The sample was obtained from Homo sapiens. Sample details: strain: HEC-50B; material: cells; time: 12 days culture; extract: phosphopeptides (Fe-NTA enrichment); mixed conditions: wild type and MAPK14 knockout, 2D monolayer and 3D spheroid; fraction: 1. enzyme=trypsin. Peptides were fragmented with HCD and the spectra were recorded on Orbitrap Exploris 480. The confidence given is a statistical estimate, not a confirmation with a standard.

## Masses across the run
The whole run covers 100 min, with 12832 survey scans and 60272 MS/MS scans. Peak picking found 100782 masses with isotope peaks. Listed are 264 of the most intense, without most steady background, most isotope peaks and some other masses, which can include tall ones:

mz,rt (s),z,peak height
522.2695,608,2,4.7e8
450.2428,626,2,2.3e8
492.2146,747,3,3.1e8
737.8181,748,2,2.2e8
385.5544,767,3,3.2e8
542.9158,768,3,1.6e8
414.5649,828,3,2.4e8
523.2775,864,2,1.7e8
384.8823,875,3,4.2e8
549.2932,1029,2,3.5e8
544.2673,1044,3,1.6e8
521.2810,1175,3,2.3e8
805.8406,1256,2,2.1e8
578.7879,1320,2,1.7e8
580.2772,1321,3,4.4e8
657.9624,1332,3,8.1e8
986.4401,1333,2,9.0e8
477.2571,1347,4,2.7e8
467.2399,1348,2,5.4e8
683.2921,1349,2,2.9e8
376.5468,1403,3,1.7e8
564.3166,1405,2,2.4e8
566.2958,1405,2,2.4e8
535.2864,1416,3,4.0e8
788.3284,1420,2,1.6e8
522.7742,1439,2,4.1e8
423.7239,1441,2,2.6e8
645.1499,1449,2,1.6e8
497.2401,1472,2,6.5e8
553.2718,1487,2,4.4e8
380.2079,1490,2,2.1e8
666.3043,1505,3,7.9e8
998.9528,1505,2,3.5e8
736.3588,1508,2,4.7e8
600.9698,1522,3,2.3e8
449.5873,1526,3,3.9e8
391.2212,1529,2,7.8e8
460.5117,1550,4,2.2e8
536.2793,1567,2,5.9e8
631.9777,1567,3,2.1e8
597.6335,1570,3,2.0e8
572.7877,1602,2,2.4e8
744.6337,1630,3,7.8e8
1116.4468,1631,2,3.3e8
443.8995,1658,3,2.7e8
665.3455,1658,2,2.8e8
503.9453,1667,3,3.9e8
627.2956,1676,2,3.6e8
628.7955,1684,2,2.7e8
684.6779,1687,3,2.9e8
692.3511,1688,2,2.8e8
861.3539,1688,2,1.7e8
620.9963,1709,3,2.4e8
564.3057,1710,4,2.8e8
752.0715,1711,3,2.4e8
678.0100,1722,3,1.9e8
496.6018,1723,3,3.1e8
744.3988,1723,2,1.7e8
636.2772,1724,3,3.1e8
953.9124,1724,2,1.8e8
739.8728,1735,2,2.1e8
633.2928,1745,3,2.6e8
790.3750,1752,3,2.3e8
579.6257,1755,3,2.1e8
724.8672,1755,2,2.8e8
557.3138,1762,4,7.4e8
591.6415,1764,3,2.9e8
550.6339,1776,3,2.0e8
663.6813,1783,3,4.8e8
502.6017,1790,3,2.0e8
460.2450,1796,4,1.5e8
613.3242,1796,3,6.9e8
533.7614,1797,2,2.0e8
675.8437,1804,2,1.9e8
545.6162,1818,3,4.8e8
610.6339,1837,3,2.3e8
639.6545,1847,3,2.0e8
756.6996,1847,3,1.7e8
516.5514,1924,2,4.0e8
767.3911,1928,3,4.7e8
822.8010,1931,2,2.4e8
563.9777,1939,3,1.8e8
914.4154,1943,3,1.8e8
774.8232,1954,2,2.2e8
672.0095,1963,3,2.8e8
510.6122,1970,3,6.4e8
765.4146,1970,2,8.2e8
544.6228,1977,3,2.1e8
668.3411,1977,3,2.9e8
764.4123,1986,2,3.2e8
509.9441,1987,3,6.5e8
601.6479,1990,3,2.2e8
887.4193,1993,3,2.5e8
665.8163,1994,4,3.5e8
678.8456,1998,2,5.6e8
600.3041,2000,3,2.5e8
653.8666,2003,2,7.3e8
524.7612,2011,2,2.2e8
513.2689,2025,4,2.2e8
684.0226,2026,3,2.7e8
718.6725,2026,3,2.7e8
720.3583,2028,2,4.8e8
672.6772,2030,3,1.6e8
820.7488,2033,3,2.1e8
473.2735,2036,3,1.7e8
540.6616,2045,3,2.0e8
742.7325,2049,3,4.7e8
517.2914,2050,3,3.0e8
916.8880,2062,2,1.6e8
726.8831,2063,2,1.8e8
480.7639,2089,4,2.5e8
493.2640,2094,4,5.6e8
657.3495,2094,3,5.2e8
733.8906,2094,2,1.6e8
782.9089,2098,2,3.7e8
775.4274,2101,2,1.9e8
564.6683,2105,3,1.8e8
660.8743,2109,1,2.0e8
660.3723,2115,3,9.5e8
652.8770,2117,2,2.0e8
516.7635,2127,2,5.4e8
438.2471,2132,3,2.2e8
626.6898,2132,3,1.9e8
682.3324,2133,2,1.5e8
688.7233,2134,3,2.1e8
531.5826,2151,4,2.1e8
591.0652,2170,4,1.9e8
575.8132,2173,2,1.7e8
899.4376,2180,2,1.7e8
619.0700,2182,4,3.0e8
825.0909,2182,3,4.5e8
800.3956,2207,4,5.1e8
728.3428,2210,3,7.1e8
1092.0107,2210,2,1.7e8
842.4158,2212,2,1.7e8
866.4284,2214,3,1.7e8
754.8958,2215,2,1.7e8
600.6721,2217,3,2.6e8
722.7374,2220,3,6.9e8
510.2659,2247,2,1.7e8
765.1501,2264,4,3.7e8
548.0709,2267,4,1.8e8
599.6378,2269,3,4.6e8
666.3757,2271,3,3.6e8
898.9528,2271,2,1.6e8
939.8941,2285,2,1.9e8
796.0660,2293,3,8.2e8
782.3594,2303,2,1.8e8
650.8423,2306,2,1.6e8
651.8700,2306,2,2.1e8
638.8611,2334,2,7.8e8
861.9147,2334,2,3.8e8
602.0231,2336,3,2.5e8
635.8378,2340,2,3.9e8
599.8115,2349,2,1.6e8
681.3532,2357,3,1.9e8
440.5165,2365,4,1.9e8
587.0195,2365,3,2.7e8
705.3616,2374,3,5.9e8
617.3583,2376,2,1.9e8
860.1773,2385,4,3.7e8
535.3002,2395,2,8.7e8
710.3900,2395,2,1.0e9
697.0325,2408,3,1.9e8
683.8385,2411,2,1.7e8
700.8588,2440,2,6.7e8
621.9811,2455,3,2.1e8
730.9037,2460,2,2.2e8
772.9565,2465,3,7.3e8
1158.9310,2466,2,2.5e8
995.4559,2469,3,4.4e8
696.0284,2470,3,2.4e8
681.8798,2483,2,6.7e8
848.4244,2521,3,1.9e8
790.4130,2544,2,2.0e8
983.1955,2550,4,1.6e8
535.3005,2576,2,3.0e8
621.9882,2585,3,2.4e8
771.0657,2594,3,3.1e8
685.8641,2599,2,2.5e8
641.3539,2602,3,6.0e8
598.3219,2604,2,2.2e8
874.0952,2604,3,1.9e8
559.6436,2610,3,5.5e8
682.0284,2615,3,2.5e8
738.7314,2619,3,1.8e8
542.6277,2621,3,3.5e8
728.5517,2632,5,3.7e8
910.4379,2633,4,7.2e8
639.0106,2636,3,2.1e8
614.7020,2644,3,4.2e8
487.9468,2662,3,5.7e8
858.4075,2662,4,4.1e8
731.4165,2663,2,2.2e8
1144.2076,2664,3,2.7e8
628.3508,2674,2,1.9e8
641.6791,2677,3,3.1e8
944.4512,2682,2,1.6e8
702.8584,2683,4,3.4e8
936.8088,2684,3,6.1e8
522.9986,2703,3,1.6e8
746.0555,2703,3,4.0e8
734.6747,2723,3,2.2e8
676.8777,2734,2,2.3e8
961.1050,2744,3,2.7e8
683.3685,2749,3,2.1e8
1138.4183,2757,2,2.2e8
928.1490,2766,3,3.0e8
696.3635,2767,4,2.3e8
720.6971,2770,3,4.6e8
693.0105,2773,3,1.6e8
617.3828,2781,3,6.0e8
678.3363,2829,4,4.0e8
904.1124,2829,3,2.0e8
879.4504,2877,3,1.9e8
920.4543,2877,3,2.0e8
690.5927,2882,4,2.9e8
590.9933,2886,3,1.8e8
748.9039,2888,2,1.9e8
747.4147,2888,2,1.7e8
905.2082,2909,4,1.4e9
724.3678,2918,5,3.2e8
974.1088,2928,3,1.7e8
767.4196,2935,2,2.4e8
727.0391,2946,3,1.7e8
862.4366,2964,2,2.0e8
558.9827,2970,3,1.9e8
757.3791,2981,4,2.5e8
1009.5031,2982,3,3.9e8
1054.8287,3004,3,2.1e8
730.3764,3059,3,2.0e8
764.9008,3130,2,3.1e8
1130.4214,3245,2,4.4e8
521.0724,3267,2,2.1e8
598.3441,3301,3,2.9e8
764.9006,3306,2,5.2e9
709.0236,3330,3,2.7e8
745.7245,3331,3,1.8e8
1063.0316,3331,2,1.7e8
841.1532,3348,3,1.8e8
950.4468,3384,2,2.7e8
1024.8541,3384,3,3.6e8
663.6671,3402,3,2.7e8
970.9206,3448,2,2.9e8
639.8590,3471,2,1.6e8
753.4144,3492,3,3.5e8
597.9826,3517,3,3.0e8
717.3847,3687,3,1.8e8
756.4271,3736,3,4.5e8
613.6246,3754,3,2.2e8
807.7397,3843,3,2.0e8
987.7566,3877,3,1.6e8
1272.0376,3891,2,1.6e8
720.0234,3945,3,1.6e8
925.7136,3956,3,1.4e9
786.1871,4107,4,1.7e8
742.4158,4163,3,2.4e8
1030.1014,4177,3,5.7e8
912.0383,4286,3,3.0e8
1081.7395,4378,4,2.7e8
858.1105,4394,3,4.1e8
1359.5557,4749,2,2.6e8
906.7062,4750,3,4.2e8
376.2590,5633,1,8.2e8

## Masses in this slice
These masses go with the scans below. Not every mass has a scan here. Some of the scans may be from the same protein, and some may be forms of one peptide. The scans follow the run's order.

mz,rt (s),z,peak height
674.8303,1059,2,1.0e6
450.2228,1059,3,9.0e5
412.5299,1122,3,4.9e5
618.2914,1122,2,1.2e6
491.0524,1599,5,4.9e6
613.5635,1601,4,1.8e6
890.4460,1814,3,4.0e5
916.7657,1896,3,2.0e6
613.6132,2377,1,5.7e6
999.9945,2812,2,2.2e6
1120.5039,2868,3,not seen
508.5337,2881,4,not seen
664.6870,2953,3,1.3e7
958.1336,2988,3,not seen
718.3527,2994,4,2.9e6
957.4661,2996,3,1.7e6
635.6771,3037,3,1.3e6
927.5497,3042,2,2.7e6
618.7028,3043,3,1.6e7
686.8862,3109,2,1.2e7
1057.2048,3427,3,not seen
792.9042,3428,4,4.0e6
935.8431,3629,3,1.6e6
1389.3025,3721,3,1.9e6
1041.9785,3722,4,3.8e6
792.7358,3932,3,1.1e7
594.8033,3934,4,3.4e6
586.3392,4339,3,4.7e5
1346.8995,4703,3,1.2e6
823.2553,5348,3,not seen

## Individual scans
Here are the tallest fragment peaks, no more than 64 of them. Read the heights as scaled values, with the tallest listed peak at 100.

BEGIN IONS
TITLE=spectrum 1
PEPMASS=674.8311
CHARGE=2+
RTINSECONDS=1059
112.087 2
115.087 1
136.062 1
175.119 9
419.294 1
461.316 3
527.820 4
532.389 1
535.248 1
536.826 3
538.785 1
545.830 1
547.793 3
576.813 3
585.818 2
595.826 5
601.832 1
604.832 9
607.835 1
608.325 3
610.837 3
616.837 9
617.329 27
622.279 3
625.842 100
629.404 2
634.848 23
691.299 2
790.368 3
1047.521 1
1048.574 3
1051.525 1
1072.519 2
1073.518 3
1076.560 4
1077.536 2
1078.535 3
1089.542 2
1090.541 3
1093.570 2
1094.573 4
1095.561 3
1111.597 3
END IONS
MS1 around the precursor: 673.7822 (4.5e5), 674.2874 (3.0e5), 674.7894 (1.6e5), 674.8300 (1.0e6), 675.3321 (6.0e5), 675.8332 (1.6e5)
Match: (tmtpro)-RVS(ph)SGSSER
Chance of being right: 95%
Fragment ions: [(112.087, "immonium R-NH3"), (175.119, "y1"), (461.316, "b1"), (532.389, "a2"), (535.248, "y5"), (538.785, "b8-H3PO4(2+)"), (622.279, "y6"), (625.842, "precursor-H3PO4(2+)"), (629.404, "b3-H3PO4"), (691.299, "y7-H3PO4"), (790.368, "y8-H3PO4"), (1076.560, "b8-H3PO4")]

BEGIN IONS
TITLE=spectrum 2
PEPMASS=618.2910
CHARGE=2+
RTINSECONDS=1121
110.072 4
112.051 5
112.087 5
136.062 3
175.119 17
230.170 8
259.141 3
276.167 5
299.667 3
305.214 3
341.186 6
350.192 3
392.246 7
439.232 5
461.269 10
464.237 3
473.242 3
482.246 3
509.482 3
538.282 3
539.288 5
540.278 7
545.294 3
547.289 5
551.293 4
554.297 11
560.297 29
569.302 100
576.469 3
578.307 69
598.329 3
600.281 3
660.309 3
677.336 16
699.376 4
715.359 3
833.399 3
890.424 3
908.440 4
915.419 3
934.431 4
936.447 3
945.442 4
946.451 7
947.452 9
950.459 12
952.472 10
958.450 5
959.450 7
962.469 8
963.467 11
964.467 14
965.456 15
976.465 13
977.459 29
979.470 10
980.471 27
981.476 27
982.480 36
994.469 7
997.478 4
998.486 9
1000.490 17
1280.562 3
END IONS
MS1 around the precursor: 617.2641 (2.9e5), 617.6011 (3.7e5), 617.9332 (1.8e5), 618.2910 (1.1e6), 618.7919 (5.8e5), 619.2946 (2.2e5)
Match: (tmtpro)-SS(ph)HTYTR
Chance of being right: 95%
Fragment ions: [(110.072, "immonium H"), (112.087, "immonium R-NH3"), (175.119, "y1"), (259.141, "y2-NH3"), (276.167, "y2"), (305.214, "cleaved tag"), (350.192, "b4-H3PO4(2+)"), (392.246, "b1"), (439.232, "y3"), (461.269, "b2-H3PO4"), (482.246, "b6-H3PO4(2+)"), (540.278, "y4"), (569.302, "precursor-H3PO4(2+)"), (598.329, "b3-H3PO4"), (660.309, "y5-NH3"), (677.336, "y5"), (699.376, "b4-H3PO4")]

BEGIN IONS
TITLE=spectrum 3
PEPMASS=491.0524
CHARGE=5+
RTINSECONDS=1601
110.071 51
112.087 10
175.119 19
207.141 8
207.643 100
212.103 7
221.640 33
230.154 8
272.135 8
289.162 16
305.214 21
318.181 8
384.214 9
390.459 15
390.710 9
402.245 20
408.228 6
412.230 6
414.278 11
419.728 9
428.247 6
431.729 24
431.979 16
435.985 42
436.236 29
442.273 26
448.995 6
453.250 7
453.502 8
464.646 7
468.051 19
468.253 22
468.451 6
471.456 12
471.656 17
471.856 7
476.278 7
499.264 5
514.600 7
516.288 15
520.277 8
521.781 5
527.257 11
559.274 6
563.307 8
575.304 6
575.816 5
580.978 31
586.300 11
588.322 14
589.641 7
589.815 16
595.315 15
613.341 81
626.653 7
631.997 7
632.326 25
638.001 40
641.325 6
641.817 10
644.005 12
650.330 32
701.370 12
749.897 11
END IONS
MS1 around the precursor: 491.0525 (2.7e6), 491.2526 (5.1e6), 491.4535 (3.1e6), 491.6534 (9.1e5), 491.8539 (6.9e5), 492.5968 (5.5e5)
Match: (tmtpro)-HQERPPESHRVT(ph)PNLNR
Chance of being right: 90%
Other contenders: (tmtpro)-HQERPPES(ph)HRVTPNLNR - 5%
Fragment ions for the leading candidate: [(110.071, "immonium H"), (112.087, "immonium R-NH3"), (175.119, "y1"), (221.640, "b1(2+)"), (272.135, "y2-NH3"), (289.162, "y2"), (305.214, "cleaved tag"), (318.181, "b5(3+)"), (402.245, "y3"), (414.278, "a1"), (419.728, "b4-NH3(2+)"), (442.273, "b1"), (468.253, "b5-NH3(2+)"), (471.456, "precursor-H3PO4(5+)"), (471.656, "precursor-H3PO4(5+) 13C"), (471.856, "precursor-H3PO4(5+) 13C2"), (476.278, "y8-H3PO4(2+)"), (499.264, "y4-NH3"), (516.288, "y4"), (520.277, "b10(3+)"), (588.322, "y10-H3PO4(2+)"), (589.815, "b7(2+)"), (613.341, "y5"), (701.370, "y12-H3PO4(2+)"), (749.897, "y13-H3PO4(2+)")]

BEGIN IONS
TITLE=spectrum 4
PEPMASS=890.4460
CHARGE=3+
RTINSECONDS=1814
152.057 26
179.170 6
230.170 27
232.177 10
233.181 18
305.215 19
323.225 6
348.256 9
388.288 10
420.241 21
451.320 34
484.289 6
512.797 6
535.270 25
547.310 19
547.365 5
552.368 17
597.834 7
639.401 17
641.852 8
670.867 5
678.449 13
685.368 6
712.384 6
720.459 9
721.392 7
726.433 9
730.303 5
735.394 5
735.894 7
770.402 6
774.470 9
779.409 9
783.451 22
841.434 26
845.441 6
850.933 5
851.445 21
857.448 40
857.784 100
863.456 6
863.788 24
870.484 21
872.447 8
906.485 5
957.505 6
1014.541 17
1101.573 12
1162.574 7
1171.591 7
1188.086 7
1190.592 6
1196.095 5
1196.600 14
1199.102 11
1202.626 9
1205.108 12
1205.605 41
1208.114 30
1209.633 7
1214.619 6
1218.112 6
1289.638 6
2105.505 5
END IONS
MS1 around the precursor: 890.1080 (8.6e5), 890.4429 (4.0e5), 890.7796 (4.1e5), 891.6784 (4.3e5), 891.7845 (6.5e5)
Match: (tmtpro)-DDK(tmtpro)GS(ph)TSSTSGSSGSSTK(tmtpro) at M+1
Chance of being right: 95%
Fragment ions: [(305.215, "cleaved tag"), (420.241, "b1"), (451.320, "y1"), (484.289, "b3(2+)"), (512.797, "b4(2+)"), (535.270, "b2"), (547.310, "b5-H3PO4(2+)"), (552.368, "y2"), (597.834, "b6-H3PO4(2+)"), (639.401, "y3"), (726.433, "y4"), (735.394, "b9-H3PO4(2+)"), (735.894, "b9-H3PO4(2+) 13C"), (783.451, "y5"), (850.933, "b12-H3PO4(2+)"), (857.448, "precursor-H3PO4(3+)"), (857.784, "precursor-H3PO4(3+) 13C"), (870.484, "y6"), (957.505, "y7"), (1014.541, "y8"), (1101.573, "y9"), (1202.626, "y10"), (1289.638, "y11")]

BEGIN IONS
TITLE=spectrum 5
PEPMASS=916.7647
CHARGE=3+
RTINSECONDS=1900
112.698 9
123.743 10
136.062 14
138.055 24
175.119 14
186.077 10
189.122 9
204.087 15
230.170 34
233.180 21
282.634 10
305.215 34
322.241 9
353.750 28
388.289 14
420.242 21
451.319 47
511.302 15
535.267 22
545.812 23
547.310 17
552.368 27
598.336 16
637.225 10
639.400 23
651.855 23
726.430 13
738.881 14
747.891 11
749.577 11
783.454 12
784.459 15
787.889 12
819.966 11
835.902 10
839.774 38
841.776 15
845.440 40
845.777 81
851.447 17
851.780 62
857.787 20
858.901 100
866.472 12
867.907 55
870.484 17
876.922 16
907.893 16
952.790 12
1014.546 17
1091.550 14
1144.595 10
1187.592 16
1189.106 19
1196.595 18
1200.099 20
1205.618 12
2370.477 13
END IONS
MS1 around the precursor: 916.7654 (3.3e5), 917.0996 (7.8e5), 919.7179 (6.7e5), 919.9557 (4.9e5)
Match: (tmtpro)-DDK(tmtpro)GS(ph)TSS(ph)TSGSSGSSTK(tmtpro)
Chance of being right: 25%
Other contenders: (tmtpro)-DDK(tmtpro)GS(ph)TS(ph)STSGSSGSSTK(tmtpro) - 20%; (tmtpro)-DDK(tmtpro)GS(ph)TSSTS(ph)GSSGSSTK(tmtpro) - 20%; (tmtpro)-DDK(tmtpro)GS(ph)T(ph)SSTSGSSGSSTK(tmtpro) - 10%
Fragment ions for the leading candidate: [(305.215, "cleaved tag"), (420.242, "b1"), (451.319, "y1"), (535.267, "b2"), (547.310, "b5-H3PO4(2+)"), (552.368, "y2"), (639.400, "y3"), (726.430, "y4"), (783.454, "y5"), (870.484, "y6"), (1014.546, "y8")]

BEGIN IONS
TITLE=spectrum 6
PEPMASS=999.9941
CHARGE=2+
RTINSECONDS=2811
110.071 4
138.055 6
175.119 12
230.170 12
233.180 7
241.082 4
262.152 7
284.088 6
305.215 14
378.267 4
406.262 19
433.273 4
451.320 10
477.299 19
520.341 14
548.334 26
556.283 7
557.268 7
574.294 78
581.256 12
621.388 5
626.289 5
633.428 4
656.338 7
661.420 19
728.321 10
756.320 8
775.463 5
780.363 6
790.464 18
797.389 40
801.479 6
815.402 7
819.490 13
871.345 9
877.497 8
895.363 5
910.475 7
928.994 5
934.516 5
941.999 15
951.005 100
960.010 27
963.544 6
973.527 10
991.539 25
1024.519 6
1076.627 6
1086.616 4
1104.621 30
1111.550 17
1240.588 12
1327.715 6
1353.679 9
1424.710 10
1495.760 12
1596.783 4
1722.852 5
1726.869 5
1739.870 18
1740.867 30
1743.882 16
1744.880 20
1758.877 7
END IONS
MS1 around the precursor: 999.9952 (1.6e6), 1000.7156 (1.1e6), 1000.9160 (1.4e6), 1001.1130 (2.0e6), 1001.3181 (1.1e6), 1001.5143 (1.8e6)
Match: (tmtpro)-TAALESNLPGS(ph)PNTSR
Chance of being right: 99%
Fragment ions: [(175.119, "y1"), (262.152, "y2"), (305.215, "cleaved tag"), (378.267, "a1"), (406.262, "b1"), (477.299, "b2"), (520.341, "a3"), (548.334, "b3"), (556.283, "y5-H2O"), (557.268, "y5-NH3"), (574.294, "y5"), (633.428, "a4"), (661.420, "b4"), (790.464, "b5"), (797.389, "y8-H3PO4"), (877.497, "b6"), (895.363, "y8"), (910.475, "y9-H3PO4"), (951.005, "precursor-H3PO4(2+)"), (963.544, "a7"), (973.527, "b7-H2O"), (991.539, "b7"), (1024.519, "y10-H3PO4"), (1076.627, "a8"), (1086.616, "b8-H2O"), (1104.621, "b8"), (1111.550, "y11-H3PO4"), (1240.588, "y12-H3PO4"), (1327.715, "b11-H3PO4"), (1353.679, "y13-H3PO4"), (1424.710, "y14-H3PO4"), (1495.760, "y15-H3PO4")]

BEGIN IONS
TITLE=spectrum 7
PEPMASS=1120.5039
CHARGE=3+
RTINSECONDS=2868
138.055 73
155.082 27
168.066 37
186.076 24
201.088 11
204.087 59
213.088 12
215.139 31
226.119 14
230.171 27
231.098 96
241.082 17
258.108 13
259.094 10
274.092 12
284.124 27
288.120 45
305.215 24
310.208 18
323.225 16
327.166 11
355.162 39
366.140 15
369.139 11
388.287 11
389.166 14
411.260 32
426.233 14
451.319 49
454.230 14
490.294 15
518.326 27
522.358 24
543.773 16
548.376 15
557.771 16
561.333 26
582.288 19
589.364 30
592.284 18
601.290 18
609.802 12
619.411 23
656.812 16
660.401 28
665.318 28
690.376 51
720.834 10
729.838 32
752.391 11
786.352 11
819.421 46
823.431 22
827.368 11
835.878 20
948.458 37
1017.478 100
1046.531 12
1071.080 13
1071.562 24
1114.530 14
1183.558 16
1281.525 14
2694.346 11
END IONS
Match: (tmtpro)-GQAEEES(ph)PSQEETVAPGEAVQGSVSTTGPD at M+2
Chance of being right: 90%
Fragment ions: [(213.088, "y2-H2O"), (226.119, "int. APG"), (231.098, "y2"), (258.108, "int. GEA"), (284.124, "int. PGE"), (288.120, "y3"), (305.215, "cleaved tag"), (355.162, "int. APGE"), (389.166, "y4"), (454.230, "int. PGEAV"), (490.294, "b2"), (561.333, "b3"), (582.288, "int. PGEAVQ"), (690.376, "b4"), (819.421, "b5"), (948.458, "b6"), (1017.478, "b7-H3PO4"), (1114.530, "b8-H3PO4"), (1281.525, "b9-H2O")]

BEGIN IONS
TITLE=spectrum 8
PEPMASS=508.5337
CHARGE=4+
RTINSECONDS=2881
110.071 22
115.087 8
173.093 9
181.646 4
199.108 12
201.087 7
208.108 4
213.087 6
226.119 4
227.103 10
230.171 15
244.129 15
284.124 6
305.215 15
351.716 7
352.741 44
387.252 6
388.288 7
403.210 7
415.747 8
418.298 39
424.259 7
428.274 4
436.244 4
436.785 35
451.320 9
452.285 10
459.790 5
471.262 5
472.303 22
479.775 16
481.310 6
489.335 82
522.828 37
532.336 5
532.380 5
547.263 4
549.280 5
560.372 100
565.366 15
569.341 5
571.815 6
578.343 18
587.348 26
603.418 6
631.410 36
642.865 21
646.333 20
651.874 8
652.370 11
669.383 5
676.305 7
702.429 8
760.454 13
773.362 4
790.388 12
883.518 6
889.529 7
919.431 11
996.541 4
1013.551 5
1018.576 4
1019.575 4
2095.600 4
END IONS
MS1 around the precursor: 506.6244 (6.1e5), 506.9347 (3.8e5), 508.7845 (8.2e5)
Match: (tmtpro)-LAAAEETAVS(ph)PRK(tmtpro)
Chance of being right: 99%
Fragment ions: [(173.093, "int. TA"), (201.087, "int. AE"), (305.215, "cleaved tag"), (352.741, "y3(2+)"), (387.252, "y4-H3PO4(2+)"), (418.298, "b1"), (436.244, "y4(2+)"), (436.785, "y5-H3PO4(2+)"), (451.320, "y1"), (472.303, "y6-H3PO4(2+)"), (489.335, "b2"), (522.828, "y7-H3PO4(2+)"), (532.380, "a3"), (560.372, "b3"), (571.815, "y7(2+)"), (587.348, "y8-H3PO4(2+)"), (603.418, "a4"), (631.410, "b4"), (651.874, "y9-H3PO4(2+)"), (652.370, "y9-H3PO4(2+) 13C"), (760.454, "b5")]

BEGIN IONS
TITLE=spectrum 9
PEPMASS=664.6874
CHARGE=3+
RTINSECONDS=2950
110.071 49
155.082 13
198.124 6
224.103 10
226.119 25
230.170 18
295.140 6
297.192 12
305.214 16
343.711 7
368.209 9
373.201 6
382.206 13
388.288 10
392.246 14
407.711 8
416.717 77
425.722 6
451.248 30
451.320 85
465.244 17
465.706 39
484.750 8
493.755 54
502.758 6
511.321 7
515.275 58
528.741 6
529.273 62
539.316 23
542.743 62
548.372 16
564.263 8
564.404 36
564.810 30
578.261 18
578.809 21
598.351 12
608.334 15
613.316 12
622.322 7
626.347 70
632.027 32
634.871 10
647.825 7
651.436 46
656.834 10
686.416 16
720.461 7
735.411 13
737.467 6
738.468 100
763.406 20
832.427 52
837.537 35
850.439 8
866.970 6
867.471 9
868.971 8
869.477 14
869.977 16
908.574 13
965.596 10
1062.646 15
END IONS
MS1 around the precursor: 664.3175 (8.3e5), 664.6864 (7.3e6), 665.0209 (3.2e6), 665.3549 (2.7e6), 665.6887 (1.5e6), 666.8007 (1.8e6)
Match: (tmtpro)-SFSHS(ph)PGAVSSLK(tmtpro)
Chance of being right: 99%
Fragment ions: [(110.071, "immonium H"), (155.082, "int. PG"), (226.119, "int. PGA"), (305.214, "cleaved tag"), (373.201, "b4-H2O(2+)"), (382.206, "b4(2+)"), (392.246, "b1"), (416.717, "b5-H3PO4(2+)"), (451.320, "y1"), (465.244, "b6-H3PO4(2+)"), (465.706, "b5(2+)"), (493.755, "b7-H3PO4(2+)"), (511.321, "a2"), (529.273, "b8-H3PO4(2+)"), (539.316, "b2"), (542.743, "b7(2+)"), (564.404, "y2"), (578.261, "b8(2+)"), (578.809, "b9-H3PO4(2+)"), (598.351, "a3"), (608.334, "b3-H2O"), (622.322, "b10-H3PO4(2+)"), (626.347, "b3"), (632.027, "precursor-H3PO4(3+)"), (634.871, "y10-H3PO4(2+)"), (651.436, "y3"), (720.461, "y4-H2O"), (735.411, "a4"), (738.468, "y4"), (763.406, "b4"), (832.427, "b5-H3PO4"), (837.537, "y5"), (908.574, "y6"), (965.596, "y7"), (1062.646, "y8")]

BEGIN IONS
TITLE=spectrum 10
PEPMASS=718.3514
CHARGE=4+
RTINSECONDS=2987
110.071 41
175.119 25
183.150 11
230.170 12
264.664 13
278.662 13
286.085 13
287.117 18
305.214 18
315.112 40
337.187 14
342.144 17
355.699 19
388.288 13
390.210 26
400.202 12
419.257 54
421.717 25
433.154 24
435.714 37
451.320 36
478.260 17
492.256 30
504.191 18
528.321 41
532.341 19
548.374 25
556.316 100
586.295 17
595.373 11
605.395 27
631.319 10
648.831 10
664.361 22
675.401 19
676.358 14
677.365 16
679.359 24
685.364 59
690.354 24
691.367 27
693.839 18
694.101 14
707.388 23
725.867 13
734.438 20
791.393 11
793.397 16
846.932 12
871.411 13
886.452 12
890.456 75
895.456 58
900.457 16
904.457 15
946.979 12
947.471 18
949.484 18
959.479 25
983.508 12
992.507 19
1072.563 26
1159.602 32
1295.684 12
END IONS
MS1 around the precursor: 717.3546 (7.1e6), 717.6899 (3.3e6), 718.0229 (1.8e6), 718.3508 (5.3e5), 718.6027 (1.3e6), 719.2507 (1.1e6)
Match: (tmtpro)-NHPGC(cam)IPLEGPHSIS(ph)PETTVTSR
Chance of being right: 99%
Fragment ions: [(110.071, "immonium H"), (175.119, "y1"), (278.662, "b2(2+)"), (305.214, "cleaved tag"), (315.112, "int. PGC(cam)"), (355.699, "b4(2+)"), (419.257, "b1"), (435.714, "b5(2+)"), (492.256, "b6(2+)"), (528.321, "a2"), (556.316, "b2"), (631.319, "int. PLEGPH"), (648.831, "y12-H3PO4(2+)"), (664.361, "y6"), (690.354, "b10(2+)"), (725.867, "y14-H3PO4(2+)"), (793.397, "y7"), (846.932, "y16-H3PO4(2+)"), (890.456, "y8"), (895.456, "y17-H3PO4(2+)"), (959.479, "y9-H3PO4"), (983.508, "b6"), (1072.563, "y10-H3PO4"), (1159.602, "y11-H3PO4")]

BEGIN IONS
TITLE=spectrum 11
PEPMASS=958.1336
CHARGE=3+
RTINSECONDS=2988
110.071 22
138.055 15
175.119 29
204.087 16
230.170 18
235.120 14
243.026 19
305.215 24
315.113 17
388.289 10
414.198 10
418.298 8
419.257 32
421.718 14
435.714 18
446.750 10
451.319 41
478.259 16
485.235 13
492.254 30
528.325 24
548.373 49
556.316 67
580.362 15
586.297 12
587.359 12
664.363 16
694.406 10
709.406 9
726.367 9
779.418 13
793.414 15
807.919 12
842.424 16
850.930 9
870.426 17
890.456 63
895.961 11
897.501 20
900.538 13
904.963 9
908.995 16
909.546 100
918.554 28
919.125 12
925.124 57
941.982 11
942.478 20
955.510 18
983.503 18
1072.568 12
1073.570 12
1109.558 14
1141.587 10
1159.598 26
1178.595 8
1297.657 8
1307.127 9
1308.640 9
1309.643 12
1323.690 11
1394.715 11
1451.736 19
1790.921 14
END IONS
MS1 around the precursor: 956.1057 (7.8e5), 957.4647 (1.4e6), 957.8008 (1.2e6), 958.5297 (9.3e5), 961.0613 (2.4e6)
Match: (tmtpro)-NHPGC(cam)IPLEGPHSIS(ph)PETTVTSR at M+2
Chance of being right: 90%
Fragment ions: [(110.071, "immonium H"), (175.119, "y1"), (305.215, "cleaved tag"), (315.113, "int. PGC(cam)"), (419.257, "b1"), (435.714, "b5(2+)"), (492.254, "b6(2+)"), (528.325, "a2"), (556.316, "b2"), (664.363, "y6"), (793.414, "y7"), (842.424, "b13-NH3(2+)"), (850.930, "b13(2+)"), (870.426, "b5"), (890.456, "y8"), (941.982, "b15-H3PO4(2+)"), (942.478, "b15-H3PO4(2+) 13C"), (955.510, "a6"), (983.503, "b6"), (1072.568, "y10-H3PO4"), (1073.570, "y10-H3PO4 13C"), (1159.598, "y11-H3PO4")]

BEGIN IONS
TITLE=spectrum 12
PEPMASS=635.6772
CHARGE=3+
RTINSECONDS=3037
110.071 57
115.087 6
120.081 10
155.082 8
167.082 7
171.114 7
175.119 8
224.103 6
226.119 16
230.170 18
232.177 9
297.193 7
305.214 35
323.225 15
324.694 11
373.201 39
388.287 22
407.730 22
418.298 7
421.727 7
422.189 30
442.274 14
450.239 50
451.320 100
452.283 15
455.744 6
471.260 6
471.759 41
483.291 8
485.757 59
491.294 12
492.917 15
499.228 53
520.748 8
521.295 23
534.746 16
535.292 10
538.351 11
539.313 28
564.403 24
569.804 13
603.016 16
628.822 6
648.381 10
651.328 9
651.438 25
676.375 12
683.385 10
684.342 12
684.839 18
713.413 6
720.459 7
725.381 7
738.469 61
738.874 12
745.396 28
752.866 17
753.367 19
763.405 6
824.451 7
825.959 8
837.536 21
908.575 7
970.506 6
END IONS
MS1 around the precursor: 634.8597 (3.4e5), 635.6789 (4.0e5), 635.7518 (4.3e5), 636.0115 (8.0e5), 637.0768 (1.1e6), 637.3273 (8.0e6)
Compared with scan 9, this peptide measures about 87.03 Da lighter. Shared peaks include that scan's y1, y2, y3, y4, y5 and y6. Shifted by that mass, divided by the ion's charge: that scan's b2 to 452.283 (b1 here), b3 to 539.313 (b2 here), b4 to 676.375 (b3 here), b5(2+) to 422.189 (b4(2+) here), b7(2+) to 499.228 (b6(2+) here).
Match: (tmtpro)-FSHS(ph)PGAVSSLK(tmtpro)
Chance of being right: 99%
Fragment ions: [(110.071, "immonium H"), (120.081, "immonium F"), (155.082, "int. PG"), (171.114, "int. AV"), (226.119, "int. PGA"), (305.214, "cleaved tag"), (373.201, "b4-H3PO4(2+)"), (421.727, "b5-H3PO4(2+)"), (422.189, "b4(2+)"), (450.239, "b6-H3PO4(2+)"), (451.320, "y1"), (452.283, "b1"), (485.757, "b7-H3PO4(2+)"), (499.228, "b6(2+)"), (534.746, "b7(2+)"), (535.292, "b8-H3PO4(2+)"), (539.313, "b2"), (564.403, "y2"), (603.016, "precursor-H3PO4(3+)"), (648.381, "a3"), (651.438, "y3"), (676.375, "b3"), (720.459, "y4-H2O"), (738.469, "y4"), (745.396, "b4-H3PO4"), (837.536, "y5"), (908.575, "y6"), (970.506, "b7-H3PO4")]

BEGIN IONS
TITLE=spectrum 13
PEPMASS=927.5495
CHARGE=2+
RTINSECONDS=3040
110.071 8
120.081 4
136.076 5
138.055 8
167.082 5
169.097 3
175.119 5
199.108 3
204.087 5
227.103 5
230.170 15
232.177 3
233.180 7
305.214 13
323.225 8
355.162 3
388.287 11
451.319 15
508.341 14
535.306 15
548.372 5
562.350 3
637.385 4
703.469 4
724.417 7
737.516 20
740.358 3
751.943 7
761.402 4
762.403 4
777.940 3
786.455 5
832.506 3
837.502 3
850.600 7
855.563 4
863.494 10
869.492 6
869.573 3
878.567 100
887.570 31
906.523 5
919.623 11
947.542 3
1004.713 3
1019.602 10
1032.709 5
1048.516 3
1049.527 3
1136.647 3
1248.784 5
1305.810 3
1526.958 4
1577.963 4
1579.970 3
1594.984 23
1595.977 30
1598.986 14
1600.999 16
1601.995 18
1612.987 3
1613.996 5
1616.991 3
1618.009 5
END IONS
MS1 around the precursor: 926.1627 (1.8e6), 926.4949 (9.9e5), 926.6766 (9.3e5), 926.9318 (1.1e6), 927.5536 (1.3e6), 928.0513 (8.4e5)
Match: (tmtpro)-K(tmtpro)LS(ph)LSEGK(tmtpro)
Chance of being right: 99%
Fragment ions: [(305.214, "cleaved tag"), (451.319, "y1"), (508.341, "y2"), (637.385, "y3"), (724.417, "y4"), (737.516, "b1"), (837.502, "y5"), (850.600, "b2"), (878.567, "precursor-H3PO4(2+)"), (906.523, "y6-H3PO4"), (919.623, "b3-H3PO4"), (1019.602, "y7-H3PO4"), (1032.709, "b4-H3PO4"), (1248.784, "b6-H3PO4"), (1305.810, "b7-H3PO4")]

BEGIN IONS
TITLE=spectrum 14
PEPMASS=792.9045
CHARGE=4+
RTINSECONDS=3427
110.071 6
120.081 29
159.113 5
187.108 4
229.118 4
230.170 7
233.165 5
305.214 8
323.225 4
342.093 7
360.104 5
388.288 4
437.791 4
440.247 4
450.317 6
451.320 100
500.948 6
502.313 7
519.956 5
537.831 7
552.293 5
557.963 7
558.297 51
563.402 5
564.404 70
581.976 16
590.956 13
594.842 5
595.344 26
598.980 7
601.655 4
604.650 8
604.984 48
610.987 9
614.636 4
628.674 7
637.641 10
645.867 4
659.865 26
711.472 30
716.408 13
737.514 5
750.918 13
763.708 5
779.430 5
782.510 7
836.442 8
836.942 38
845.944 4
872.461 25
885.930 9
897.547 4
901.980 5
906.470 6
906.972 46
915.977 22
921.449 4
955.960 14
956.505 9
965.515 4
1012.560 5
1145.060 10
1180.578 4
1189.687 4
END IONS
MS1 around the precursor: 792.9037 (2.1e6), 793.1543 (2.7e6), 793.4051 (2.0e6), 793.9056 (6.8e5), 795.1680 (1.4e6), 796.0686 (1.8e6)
Match: (tmtpro)-K(tmtpro)HEADELS(ph)GDASVEDDAFIK(tmtpro)
Chance of being right: 99%
Fragment ions: [(110.071, "immonium H"), (120.081, "immonium F"), (159.113, "int. SV-CO"), (187.108, "int. SV"), (229.118, "int. VE"), (305.214, "cleaved tag"), (342.093, "int. EDD-H2O"), (360.104, "int. EDD"), (437.791, "b2(2+)"), (440.247, "b6(3+)"), (451.320, "y1"), (502.313, "b3(2+)"), (537.831, "b4(2+)"), (564.404, "y2"), (590.956, "b10(3+)"), (595.344, "b5(2+)"), (614.636, "b11(3+)"), (659.865, "b6(2+)"), (711.472, "y3"), (716.408, "b7(2+)"), (737.514, "b1"), (750.918, "b8-H3PO4(2+)"), (779.430, "b9-H3PO4(2+)"), (782.510, "y4"), (836.942, "b10-H3PO4(2+)"), (872.461, "b11-H3PO4(2+)"), (885.930, "b10(2+)"), (915.977, "b12-H3PO4(2+)"), (921.449, "b11(2+)"), (955.960, "b12-H2O(2+)"), (965.515, "b13-H3PO4(2+)"), (1012.560, "y6"), (1145.060, "b16-H3PO4(2+)"), (1180.578, "b17-H3PO4(2+)"), (1189.687, "b5")]

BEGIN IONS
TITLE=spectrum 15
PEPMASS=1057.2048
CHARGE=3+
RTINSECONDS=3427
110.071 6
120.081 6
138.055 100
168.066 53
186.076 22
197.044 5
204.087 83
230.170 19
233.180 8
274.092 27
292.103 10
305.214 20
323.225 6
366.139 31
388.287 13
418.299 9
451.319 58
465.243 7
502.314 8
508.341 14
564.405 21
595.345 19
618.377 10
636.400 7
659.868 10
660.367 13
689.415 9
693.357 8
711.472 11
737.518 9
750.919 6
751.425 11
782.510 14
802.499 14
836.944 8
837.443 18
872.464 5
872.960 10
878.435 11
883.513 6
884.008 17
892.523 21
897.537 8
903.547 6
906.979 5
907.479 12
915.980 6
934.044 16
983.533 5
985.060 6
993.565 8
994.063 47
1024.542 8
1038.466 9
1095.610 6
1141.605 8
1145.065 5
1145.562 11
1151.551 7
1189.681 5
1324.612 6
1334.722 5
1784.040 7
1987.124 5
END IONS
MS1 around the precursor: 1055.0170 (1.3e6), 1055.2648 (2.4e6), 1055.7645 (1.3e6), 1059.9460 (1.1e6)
Match: (tmtpro)-K(tmtpro)HEADELS(ph)GDASVEDDAFIK(tmtpro) at M+1
Chance of being right: 99%
Fragment ions: [(110.071, "immonium H"), (120.081, "immonium F"), (305.214, "cleaved tag"), (451.319, "y1"), (502.314, "b3(2+)"), (564.405, "y2"), (595.345, "b5(2+)"), (659.868, "b6(2+)"), (660.367, "b6(2+) 13C"), (711.472, "y3"), (737.518, "b1"), (750.919, "b8-H3PO4(2+)"), (751.425, "b8-H3PO4(2+) 13C"), (782.510, "y4"), (836.944, "b10-H3PO4(2+)"), (837.443, "b10-H3PO4(2+) 13C"), (872.464, "b11-H3PO4(2+)"), (872.960, "b11-H3PO4(2+) 13C"), (897.537, "y5"), (915.980, "b12-H3PO4(2+)"), (1141.605, "y7"), (1145.065, "b16-H3PO4(2+)"), (1145.562, "b16-H3PO4(2+) 13C"), (1189.681, "b5")]

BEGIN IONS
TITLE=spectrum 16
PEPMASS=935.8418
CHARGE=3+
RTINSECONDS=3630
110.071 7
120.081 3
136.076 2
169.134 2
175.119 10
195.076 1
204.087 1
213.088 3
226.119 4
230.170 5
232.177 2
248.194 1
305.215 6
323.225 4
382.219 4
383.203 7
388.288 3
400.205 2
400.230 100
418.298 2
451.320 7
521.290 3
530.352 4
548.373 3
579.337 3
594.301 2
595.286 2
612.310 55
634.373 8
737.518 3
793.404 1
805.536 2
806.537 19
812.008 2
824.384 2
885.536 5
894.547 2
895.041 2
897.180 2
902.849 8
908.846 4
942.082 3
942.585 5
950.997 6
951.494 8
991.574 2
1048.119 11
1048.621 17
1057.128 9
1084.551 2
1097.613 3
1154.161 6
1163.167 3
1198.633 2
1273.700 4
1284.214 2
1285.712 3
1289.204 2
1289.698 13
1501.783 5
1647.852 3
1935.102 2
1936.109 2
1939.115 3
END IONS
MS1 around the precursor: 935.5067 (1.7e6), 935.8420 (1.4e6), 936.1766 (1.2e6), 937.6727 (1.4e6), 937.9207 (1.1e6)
Match: (tmtpro)-K(tmtpro)S(ph)PRPAGPQLFLPDPDPQR at M+1
Chance of being right: 99%
Fragment ions: [(120.081, "immonium F"), (175.119, "y1"), (213.088, "int. PD"), (226.119, "int. PQ"), (305.215, "cleaved tag"), (382.219, "y3-H2O"), (383.203, "y3-NH3"), (400.230, "y3"), (530.352, "b4-H3PO4(2+)"), (579.337, "b4(2+)"), (594.301, "y5-H2O"), (595.286, "y5-NH3"), (612.310, "y5"), (737.518, "b1"), (806.537, "b2-H3PO4"), (812.008, "b10-H3PO4(2+)"), (824.384, "y7"), (885.536, "b11-H3PO4(2+)"), (902.849, "precursor-H3PO4(3+)"), (942.082, "b12-H3PO4(2+)"), (942.585, "b12-H3PO4(2+) 13C"), (950.997, "y17(2+)"), (951.494, "y17(2+) 13C"), (1048.119, "b14-H3PO4(2+)"), (1048.621, "b14-H3PO4(2+) 13C"), (1084.551, "y9"), (1154.161, "b16-H3PO4(2+)"), (1647.852, "y15")]

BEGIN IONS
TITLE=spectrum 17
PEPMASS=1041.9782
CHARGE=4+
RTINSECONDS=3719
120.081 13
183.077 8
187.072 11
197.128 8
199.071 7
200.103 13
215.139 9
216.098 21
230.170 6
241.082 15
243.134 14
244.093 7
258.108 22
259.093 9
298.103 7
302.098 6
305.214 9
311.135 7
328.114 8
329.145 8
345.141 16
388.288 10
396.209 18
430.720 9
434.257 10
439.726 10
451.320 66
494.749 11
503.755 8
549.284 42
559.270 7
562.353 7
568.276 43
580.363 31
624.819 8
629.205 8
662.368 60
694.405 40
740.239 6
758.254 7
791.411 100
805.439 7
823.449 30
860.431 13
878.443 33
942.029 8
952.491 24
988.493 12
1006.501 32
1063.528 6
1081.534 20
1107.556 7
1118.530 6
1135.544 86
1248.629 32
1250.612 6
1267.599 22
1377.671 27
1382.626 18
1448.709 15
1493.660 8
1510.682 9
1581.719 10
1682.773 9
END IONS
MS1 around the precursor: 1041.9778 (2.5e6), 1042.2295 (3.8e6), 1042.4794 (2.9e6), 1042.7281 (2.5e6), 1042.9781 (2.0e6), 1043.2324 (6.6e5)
Match: (tmtpro)-EDIESQEIEAQEGEDDTFLTAQDGEEEENEK(tmtpro)
Chance of being right: 99%
Fragment ions: [(120.081, "immonium F"), (187.072, "int. EG"), (197.128, "int. LT-H2O"), (200.103, "int. AQ"), (215.139, "int. LT"), (216.098, "int. SQ"), (241.082, "int. EE-H2O"), (243.134, "int. IE"), (244.093, "int. QD"), (258.108, "int. QE"), (259.093, "int. EE"), (302.098, "int. GED"), (305.214, "cleaved tag"), (311.135, "int. EAQ-H2O"), (329.145, "int. EAQ"), (345.141, "int. ESQ"), (434.257, "b1"), (451.320, "y1"), (549.284, "b2"), (562.353, "y2-H2O"), (580.363, "y2"), (662.368, "b3"), (694.405, "y3"), (791.411, "b4"), (805.439, "y4-H2O"), (823.449, "y4"), (860.431, "b5-H2O"), (878.443, "b5"), (952.491, "y5"), (988.493, "b6-H2O"), (1006.501, "b6"), (1063.528, "y6-H2O"), (1081.534, "y6"), (1107.556, "a7"), (1135.544, "b7"), (1248.629, "b8"), (1267.599, "y8"), (1377.671, "b9"), (1382.626, "y9"), (1448.709, "b10"), (1493.660, "y10-NH3"), (1510.682, "y10"), (1581.719, "y11"), (1682.773, "y12")]

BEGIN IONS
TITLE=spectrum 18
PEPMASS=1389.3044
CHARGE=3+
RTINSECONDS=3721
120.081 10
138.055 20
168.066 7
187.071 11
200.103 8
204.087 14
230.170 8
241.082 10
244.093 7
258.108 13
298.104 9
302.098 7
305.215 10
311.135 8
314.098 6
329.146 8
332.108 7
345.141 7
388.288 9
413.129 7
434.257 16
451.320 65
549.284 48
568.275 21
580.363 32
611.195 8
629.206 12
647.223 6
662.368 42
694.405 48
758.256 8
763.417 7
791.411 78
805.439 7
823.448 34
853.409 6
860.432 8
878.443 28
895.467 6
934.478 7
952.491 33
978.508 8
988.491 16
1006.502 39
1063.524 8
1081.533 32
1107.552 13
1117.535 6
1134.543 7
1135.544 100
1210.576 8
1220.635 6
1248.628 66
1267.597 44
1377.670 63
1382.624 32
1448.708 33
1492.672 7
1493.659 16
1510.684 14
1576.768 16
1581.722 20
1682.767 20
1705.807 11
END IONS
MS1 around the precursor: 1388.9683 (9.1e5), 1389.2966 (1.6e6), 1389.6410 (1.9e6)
Match: (tmtpro)-EDIESQEIEAQEGEDDTFLTAQDGEEEENEK(tmtpro) at M+1
Chance of being right: 99%
Fragment ions: [(120.081, "immonium F"), (187.071, "int. EG"), (200.103, "int. AQ"), (244.093, "int. QD"), (258.108, "int. QE"), (302.098, "int. GED"), (305.215, "cleaved tag"), (311.135, "int. EAQ-H2O"), (314.098, "int. DDT-H2O"), (329.146, "int. EAQ"), (332.108, "int. DDT"), (345.141, "int. ESQ"), (434.257, "b1"), (451.320, "y1"), (549.284, "b2"), (580.363, "y2"), (662.368, "b3"), (694.405, "y3"), (763.417, "a4"), (791.411, "b4"), (805.439, "y4-H2O"), (823.448, "y4"), (860.432, "b5-H2O"), (878.443, "b5"), (934.478, "y5-H2O"), (952.491, "y5"), (978.508, "a6"), (988.491, "b6-H2O"), (1006.502, "b6"), (1063.524, "y6-H2O"), (1081.533, "y6"), (1107.552, "a7"), (1117.535, "b7-H2O"), (1135.544, "b7"), (1210.576, "y7"), (1220.635, "a8"), (1248.628, "b8"), (1267.597, "y8"), (1377.670, "b9"), (1382.624, "y9"), (1448.708, "b10"), (1492.672, "y10-H2O"), (1493.659, "y10-NH3"), (1510.684, "y10"), (1576.768, "b11"), (1581.722, "y11"), (1682.767, "y12"), (1705.807, "b12")]

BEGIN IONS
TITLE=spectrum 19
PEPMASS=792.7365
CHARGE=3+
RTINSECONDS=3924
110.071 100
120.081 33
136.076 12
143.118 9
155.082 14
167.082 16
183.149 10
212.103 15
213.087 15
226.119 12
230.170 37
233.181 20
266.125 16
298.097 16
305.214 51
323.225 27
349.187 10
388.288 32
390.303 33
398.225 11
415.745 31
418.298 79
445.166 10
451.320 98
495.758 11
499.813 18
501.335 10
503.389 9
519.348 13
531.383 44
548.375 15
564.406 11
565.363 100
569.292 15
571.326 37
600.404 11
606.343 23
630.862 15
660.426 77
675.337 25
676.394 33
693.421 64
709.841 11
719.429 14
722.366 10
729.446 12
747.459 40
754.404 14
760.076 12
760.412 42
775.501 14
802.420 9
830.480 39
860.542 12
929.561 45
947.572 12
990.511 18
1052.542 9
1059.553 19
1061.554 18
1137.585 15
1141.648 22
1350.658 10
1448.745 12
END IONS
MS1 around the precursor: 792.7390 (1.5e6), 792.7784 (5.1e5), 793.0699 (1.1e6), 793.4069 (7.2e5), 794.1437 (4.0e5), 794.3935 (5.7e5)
Match: (tmtpro)-LIESLS(ph)PDFC(cam)HQNK(tmtpro)
Chance of being right: 99%
Fragment ions: [(110.071, "immonium H"), (120.081, "immonium F"), (213.087, "int. PD"), (266.125, "int. HQ"), (298.097, "int. C(cam)H"), (305.214, "cleaved tag"), (390.303, "a1"), (415.745, "y4(2+)"), (418.298, "b1"), (445.166, "int. FC(cam)H"), (451.320, "y1"), (495.758, "y5(2+)"), (503.389, "a2"), (531.383, "b2"), (565.363, "y2"), (569.292, "y6(2+)"), (660.426, "b3"), (675.337, "y8(2+)"), (676.394, "y3-NH3"), (693.421, "y3"), (709.841, "y9-H3PO4(2+)"), (729.446, "b4-H2O"), (747.459, "b4"), (760.076, "precursor-H3PO4(3+)"), (830.480, "y4"), (860.542, "b5"), (929.561, "b6-H3PO4"), (990.511, "y5"), (1137.585, "y6"), (1141.648, "b8-H3PO4"), (1448.745, "b10-H3PO4")]

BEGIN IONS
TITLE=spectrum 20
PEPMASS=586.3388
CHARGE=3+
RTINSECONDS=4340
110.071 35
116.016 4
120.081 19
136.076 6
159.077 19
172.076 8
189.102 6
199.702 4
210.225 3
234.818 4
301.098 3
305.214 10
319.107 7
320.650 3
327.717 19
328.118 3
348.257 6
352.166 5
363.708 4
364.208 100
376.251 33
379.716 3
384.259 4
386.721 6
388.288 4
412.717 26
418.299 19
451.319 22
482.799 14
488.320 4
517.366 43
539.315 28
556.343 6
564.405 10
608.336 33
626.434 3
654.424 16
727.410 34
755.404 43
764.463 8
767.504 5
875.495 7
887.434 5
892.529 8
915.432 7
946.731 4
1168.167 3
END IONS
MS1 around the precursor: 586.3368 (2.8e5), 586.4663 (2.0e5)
Match: (tmtpro)-LVHIQS(ph)MLK(tmtpro)
Chance of being right: 99%
Fragment ions: [(110.071, "immonium H"), (305.214, "cleaved tag"), (327.717, "b3(2+)"), (384.259, "b4(2+)"), (418.299, "b1"), (451.319, "y1"), (482.799, "b6-H3PO4(2+)"), (517.366, "b2"), (564.405, "y2"), (626.434, "a3"), (654.424, "b3"), (764.463, "y4-H3PO4"), (767.504, "b4"), (892.529, "y5-H3PO4")]

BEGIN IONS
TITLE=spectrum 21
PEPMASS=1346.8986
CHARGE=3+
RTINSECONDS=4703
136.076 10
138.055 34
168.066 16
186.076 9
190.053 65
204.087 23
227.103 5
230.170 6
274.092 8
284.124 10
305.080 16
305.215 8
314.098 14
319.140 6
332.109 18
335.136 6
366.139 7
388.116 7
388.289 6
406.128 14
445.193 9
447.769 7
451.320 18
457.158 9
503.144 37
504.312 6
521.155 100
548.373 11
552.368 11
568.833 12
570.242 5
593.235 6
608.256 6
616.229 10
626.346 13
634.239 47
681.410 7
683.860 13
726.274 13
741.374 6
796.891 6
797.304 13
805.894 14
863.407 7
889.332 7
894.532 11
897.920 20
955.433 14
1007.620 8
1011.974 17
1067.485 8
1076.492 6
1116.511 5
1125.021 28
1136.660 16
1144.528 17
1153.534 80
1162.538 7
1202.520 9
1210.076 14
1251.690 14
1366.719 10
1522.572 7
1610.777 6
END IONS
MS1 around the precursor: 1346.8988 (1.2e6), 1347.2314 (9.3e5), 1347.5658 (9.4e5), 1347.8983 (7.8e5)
Match: (ac)-M(ox)DTDLYDEFGNYIGPELDS(ph)DEDDDELGRETK(tmtpro)
Chance of being right: 99%
Fragment ions: [(136.076, "immonium Y"), (190.053, "b1"), (227.103, "int. PE"), (284.124, "int. GPE"), (305.080, "b2"), (305.215, "cleaved tag"), (314.098, "int. DTD-H2O"), (319.140, "int. FGN"), (332.109, "int. DTD"), (335.136, "int. GNY"), (388.116, "b3-H2O"), (406.128, "b3"), (445.193, "int. DTDL"), (447.769, "y5(2+)"), (451.320, "y1"), (457.158, "b4-CH4SO"), (503.144, "b4-H2O"), (504.312, "y6(2+)"), (521.155, "b4"), (552.368, "y2"), (568.833, "y7(2+)"), (570.242, "b5-CH4SO"), (616.229, "b5-H2O"), (626.346, "y8(2+)"), (634.239, "b5"), (681.410, "y3"), (683.860, "y9(2+)"), (741.374, "y10(2+)"), (796.891, "y11-H2O(2+)"), (797.304, "b6"), (805.894, "y11(2+)"), (863.407, "y12(2+)"), (894.532, "y5"), (897.920, "y13-H3PO4(2+)"), (955.433, "y14-H3PO4(2+)"), (1007.620, "y6"), (1011.974, "y15-H3PO4(2+)"), (1076.492, "y16-H3PO4(2+)"), (1125.021, "y17-H3PO4(2+)"), (1136.660, "y7"), (1153.534, "y18-H3PO4(2+)"), (1202.520, "y18(2+)"), (1210.076, "y19-H3PO4(2+)"), (1251.690, "y8"), (1366.719, "y9"), (1522.572, "b12"), (1610.777, "y11")]

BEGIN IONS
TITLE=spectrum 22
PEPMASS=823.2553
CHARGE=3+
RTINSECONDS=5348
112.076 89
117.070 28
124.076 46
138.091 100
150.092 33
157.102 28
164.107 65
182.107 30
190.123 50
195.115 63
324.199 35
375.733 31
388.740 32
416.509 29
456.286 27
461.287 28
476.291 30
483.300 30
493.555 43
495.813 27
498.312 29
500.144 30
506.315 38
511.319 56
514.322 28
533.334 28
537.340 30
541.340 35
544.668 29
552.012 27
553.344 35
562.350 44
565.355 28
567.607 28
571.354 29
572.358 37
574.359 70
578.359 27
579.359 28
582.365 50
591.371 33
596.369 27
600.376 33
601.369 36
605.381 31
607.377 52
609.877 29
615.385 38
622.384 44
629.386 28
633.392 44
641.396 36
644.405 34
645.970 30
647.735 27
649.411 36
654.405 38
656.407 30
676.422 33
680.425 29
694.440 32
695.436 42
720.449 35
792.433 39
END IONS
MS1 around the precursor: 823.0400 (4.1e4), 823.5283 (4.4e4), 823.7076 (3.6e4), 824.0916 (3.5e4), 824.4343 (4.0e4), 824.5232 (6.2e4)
Match: none found

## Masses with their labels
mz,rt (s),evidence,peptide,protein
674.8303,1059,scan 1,(tmtpro)-RVS(ph)SGSSER,GLYR1
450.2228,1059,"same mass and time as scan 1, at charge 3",(tmtpro)-RVS(ph)SGSSER,GLYR1
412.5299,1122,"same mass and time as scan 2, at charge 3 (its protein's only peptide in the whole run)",(tmtpro)-SS(ph)HTYTR,FLNC (rests on one peptide)
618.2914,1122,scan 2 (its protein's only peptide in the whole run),(tmtpro)-SS(ph)HTYTR,FLNC (rests on one peptide)
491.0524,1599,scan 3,(tmtpro)-HQERPPESHRVT(ph)PNLNR (site uncertain),ZBTB37
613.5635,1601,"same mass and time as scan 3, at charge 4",(tmtpro)-HQERPPESHRVT(ph)PNLNR (site uncertain),ZBTB37
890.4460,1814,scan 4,(tmtpro)-DDK(tmtpro)GS(ph)TSSTSGSSGSSTK(tmtpro) at M+1,SLTM
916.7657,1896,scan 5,(tmtpro)-DDK(tmtpro)GS(ph)TSS(ph)TSGSSGSSTK(tmtpro) (only a guess),"SLTM, if the peptide is right"
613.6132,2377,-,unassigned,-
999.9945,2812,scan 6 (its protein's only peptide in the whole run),(tmtpro)-TAALESNLPGS(ph)PNTSR,PLCH1 (rests on one peptide)
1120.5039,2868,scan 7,(tmtpro)-GQAEEES(ph)PSQEETVAPGEAVQGSVSTTGPD at M+2,ZBTB37
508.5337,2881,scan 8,(tmtpro)-LAAAEETAVS(ph)PRK(tmtpro),PAXX
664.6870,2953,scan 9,(tmtpro)-SFSHS(ph)PGAVSSLK(tmtpro),WDCP
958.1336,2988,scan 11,(tmtpro)-NHPGC(cam)IPLEGPHSIS(ph)PETTVTSR at M+2,ZBTB37
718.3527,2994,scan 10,(tmtpro)-NHPGC(cam)IPLEGPHSIS(ph)PETTVTSR,ZBTB37
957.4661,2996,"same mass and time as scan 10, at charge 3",(tmtpro)-NHPGC(cam)IPLEGPHSIS(ph)PETTVTSR,ZBTB37
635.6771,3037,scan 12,(tmtpro)-FSHS(ph)PGAVSSLK(tmtpro),WDCP
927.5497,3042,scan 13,(tmtpro)-K(tmtpro)LS(ph)LSEGK(tmtpro),GLYR1
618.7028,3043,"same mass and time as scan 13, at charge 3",(tmtpro)-K(tmtpro)LS(ph)LSEGK(tmtpro),GLYR1
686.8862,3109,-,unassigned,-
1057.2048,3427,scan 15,(tmtpro)-K(tmtpro)HEADELS(ph)GDASVEDDAFIK(tmtpro) at M+1,SLTM
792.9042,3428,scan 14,(tmtpro)-K(tmtpro)HEADELS(ph)GDASVEDDAFIK(tmtpro),SLTM
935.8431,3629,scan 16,(tmtpro)-K(tmtpro)S(ph)PRPAGPQLFLPDPDPQR at M+1,PAXX
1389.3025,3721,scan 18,(tmtpro)-EDIESQEIEAQEGEDDTFLTAQDGEEEENEK(tmtpro) at M+1,SLTM
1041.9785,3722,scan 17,(tmtpro)-EDIESQEIEAQEGEDDTFLTAQDGEEEENEK(tmtpro),SLTM
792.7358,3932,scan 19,(tmtpro)-LIESLS(ph)PDFC(cam)HQNK(tmtpro),WDCP
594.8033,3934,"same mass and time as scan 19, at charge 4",(tmtpro)-LIESLS(ph)PDFC(cam)HQNK(tmtpro),WDCP
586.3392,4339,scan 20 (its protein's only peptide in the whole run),(tmtpro)-LVHIQS(ph)MLK(tmtpro),DENND2B (rests on one peptide)
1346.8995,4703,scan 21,(ac)-M(ox)DTDLYDEFGNYIGPELDS(ph)DEDDDELGRETK(tmtpro),EFTUD2
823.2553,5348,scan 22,unassigned,-

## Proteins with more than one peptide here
- Scans 1 and 13: 2 peptides of Cytokine-like nuclear factor N-PAC (GLYR1, Q49A26). These scans cover residues 128-135 and 146-154 of its 553 residues.
- Scans 3, 7, 10 and 11: 3 peptides of Zinc finger and BTB domain-containing protein 37 (ZBTB37, Q5TC79). These scans cover residues 145-161 and 451-503 of its 503 residues.
- Scans 4, 14, 15, 17 and 18: 3 peptides of SAFB-like transcription modulator (SLTM, Q9NWH9). These scans cover residues 86-105, 166-196 and 367-384 of its 1034 residues. Scan 5 may belong here too.
- Scans 8 and 16: 2 peptides of Protein PAXX (PAXX, Q9BUH6). These scans cover residues 139-169 of its 204 residues.
- Scans 9, 12 and 19: 3 peptides of WD repeat and coiled-coil-containing protein (WDCP, Q9H6R7). These scans cover residues 463-476 and 686-698 of its 721 residues.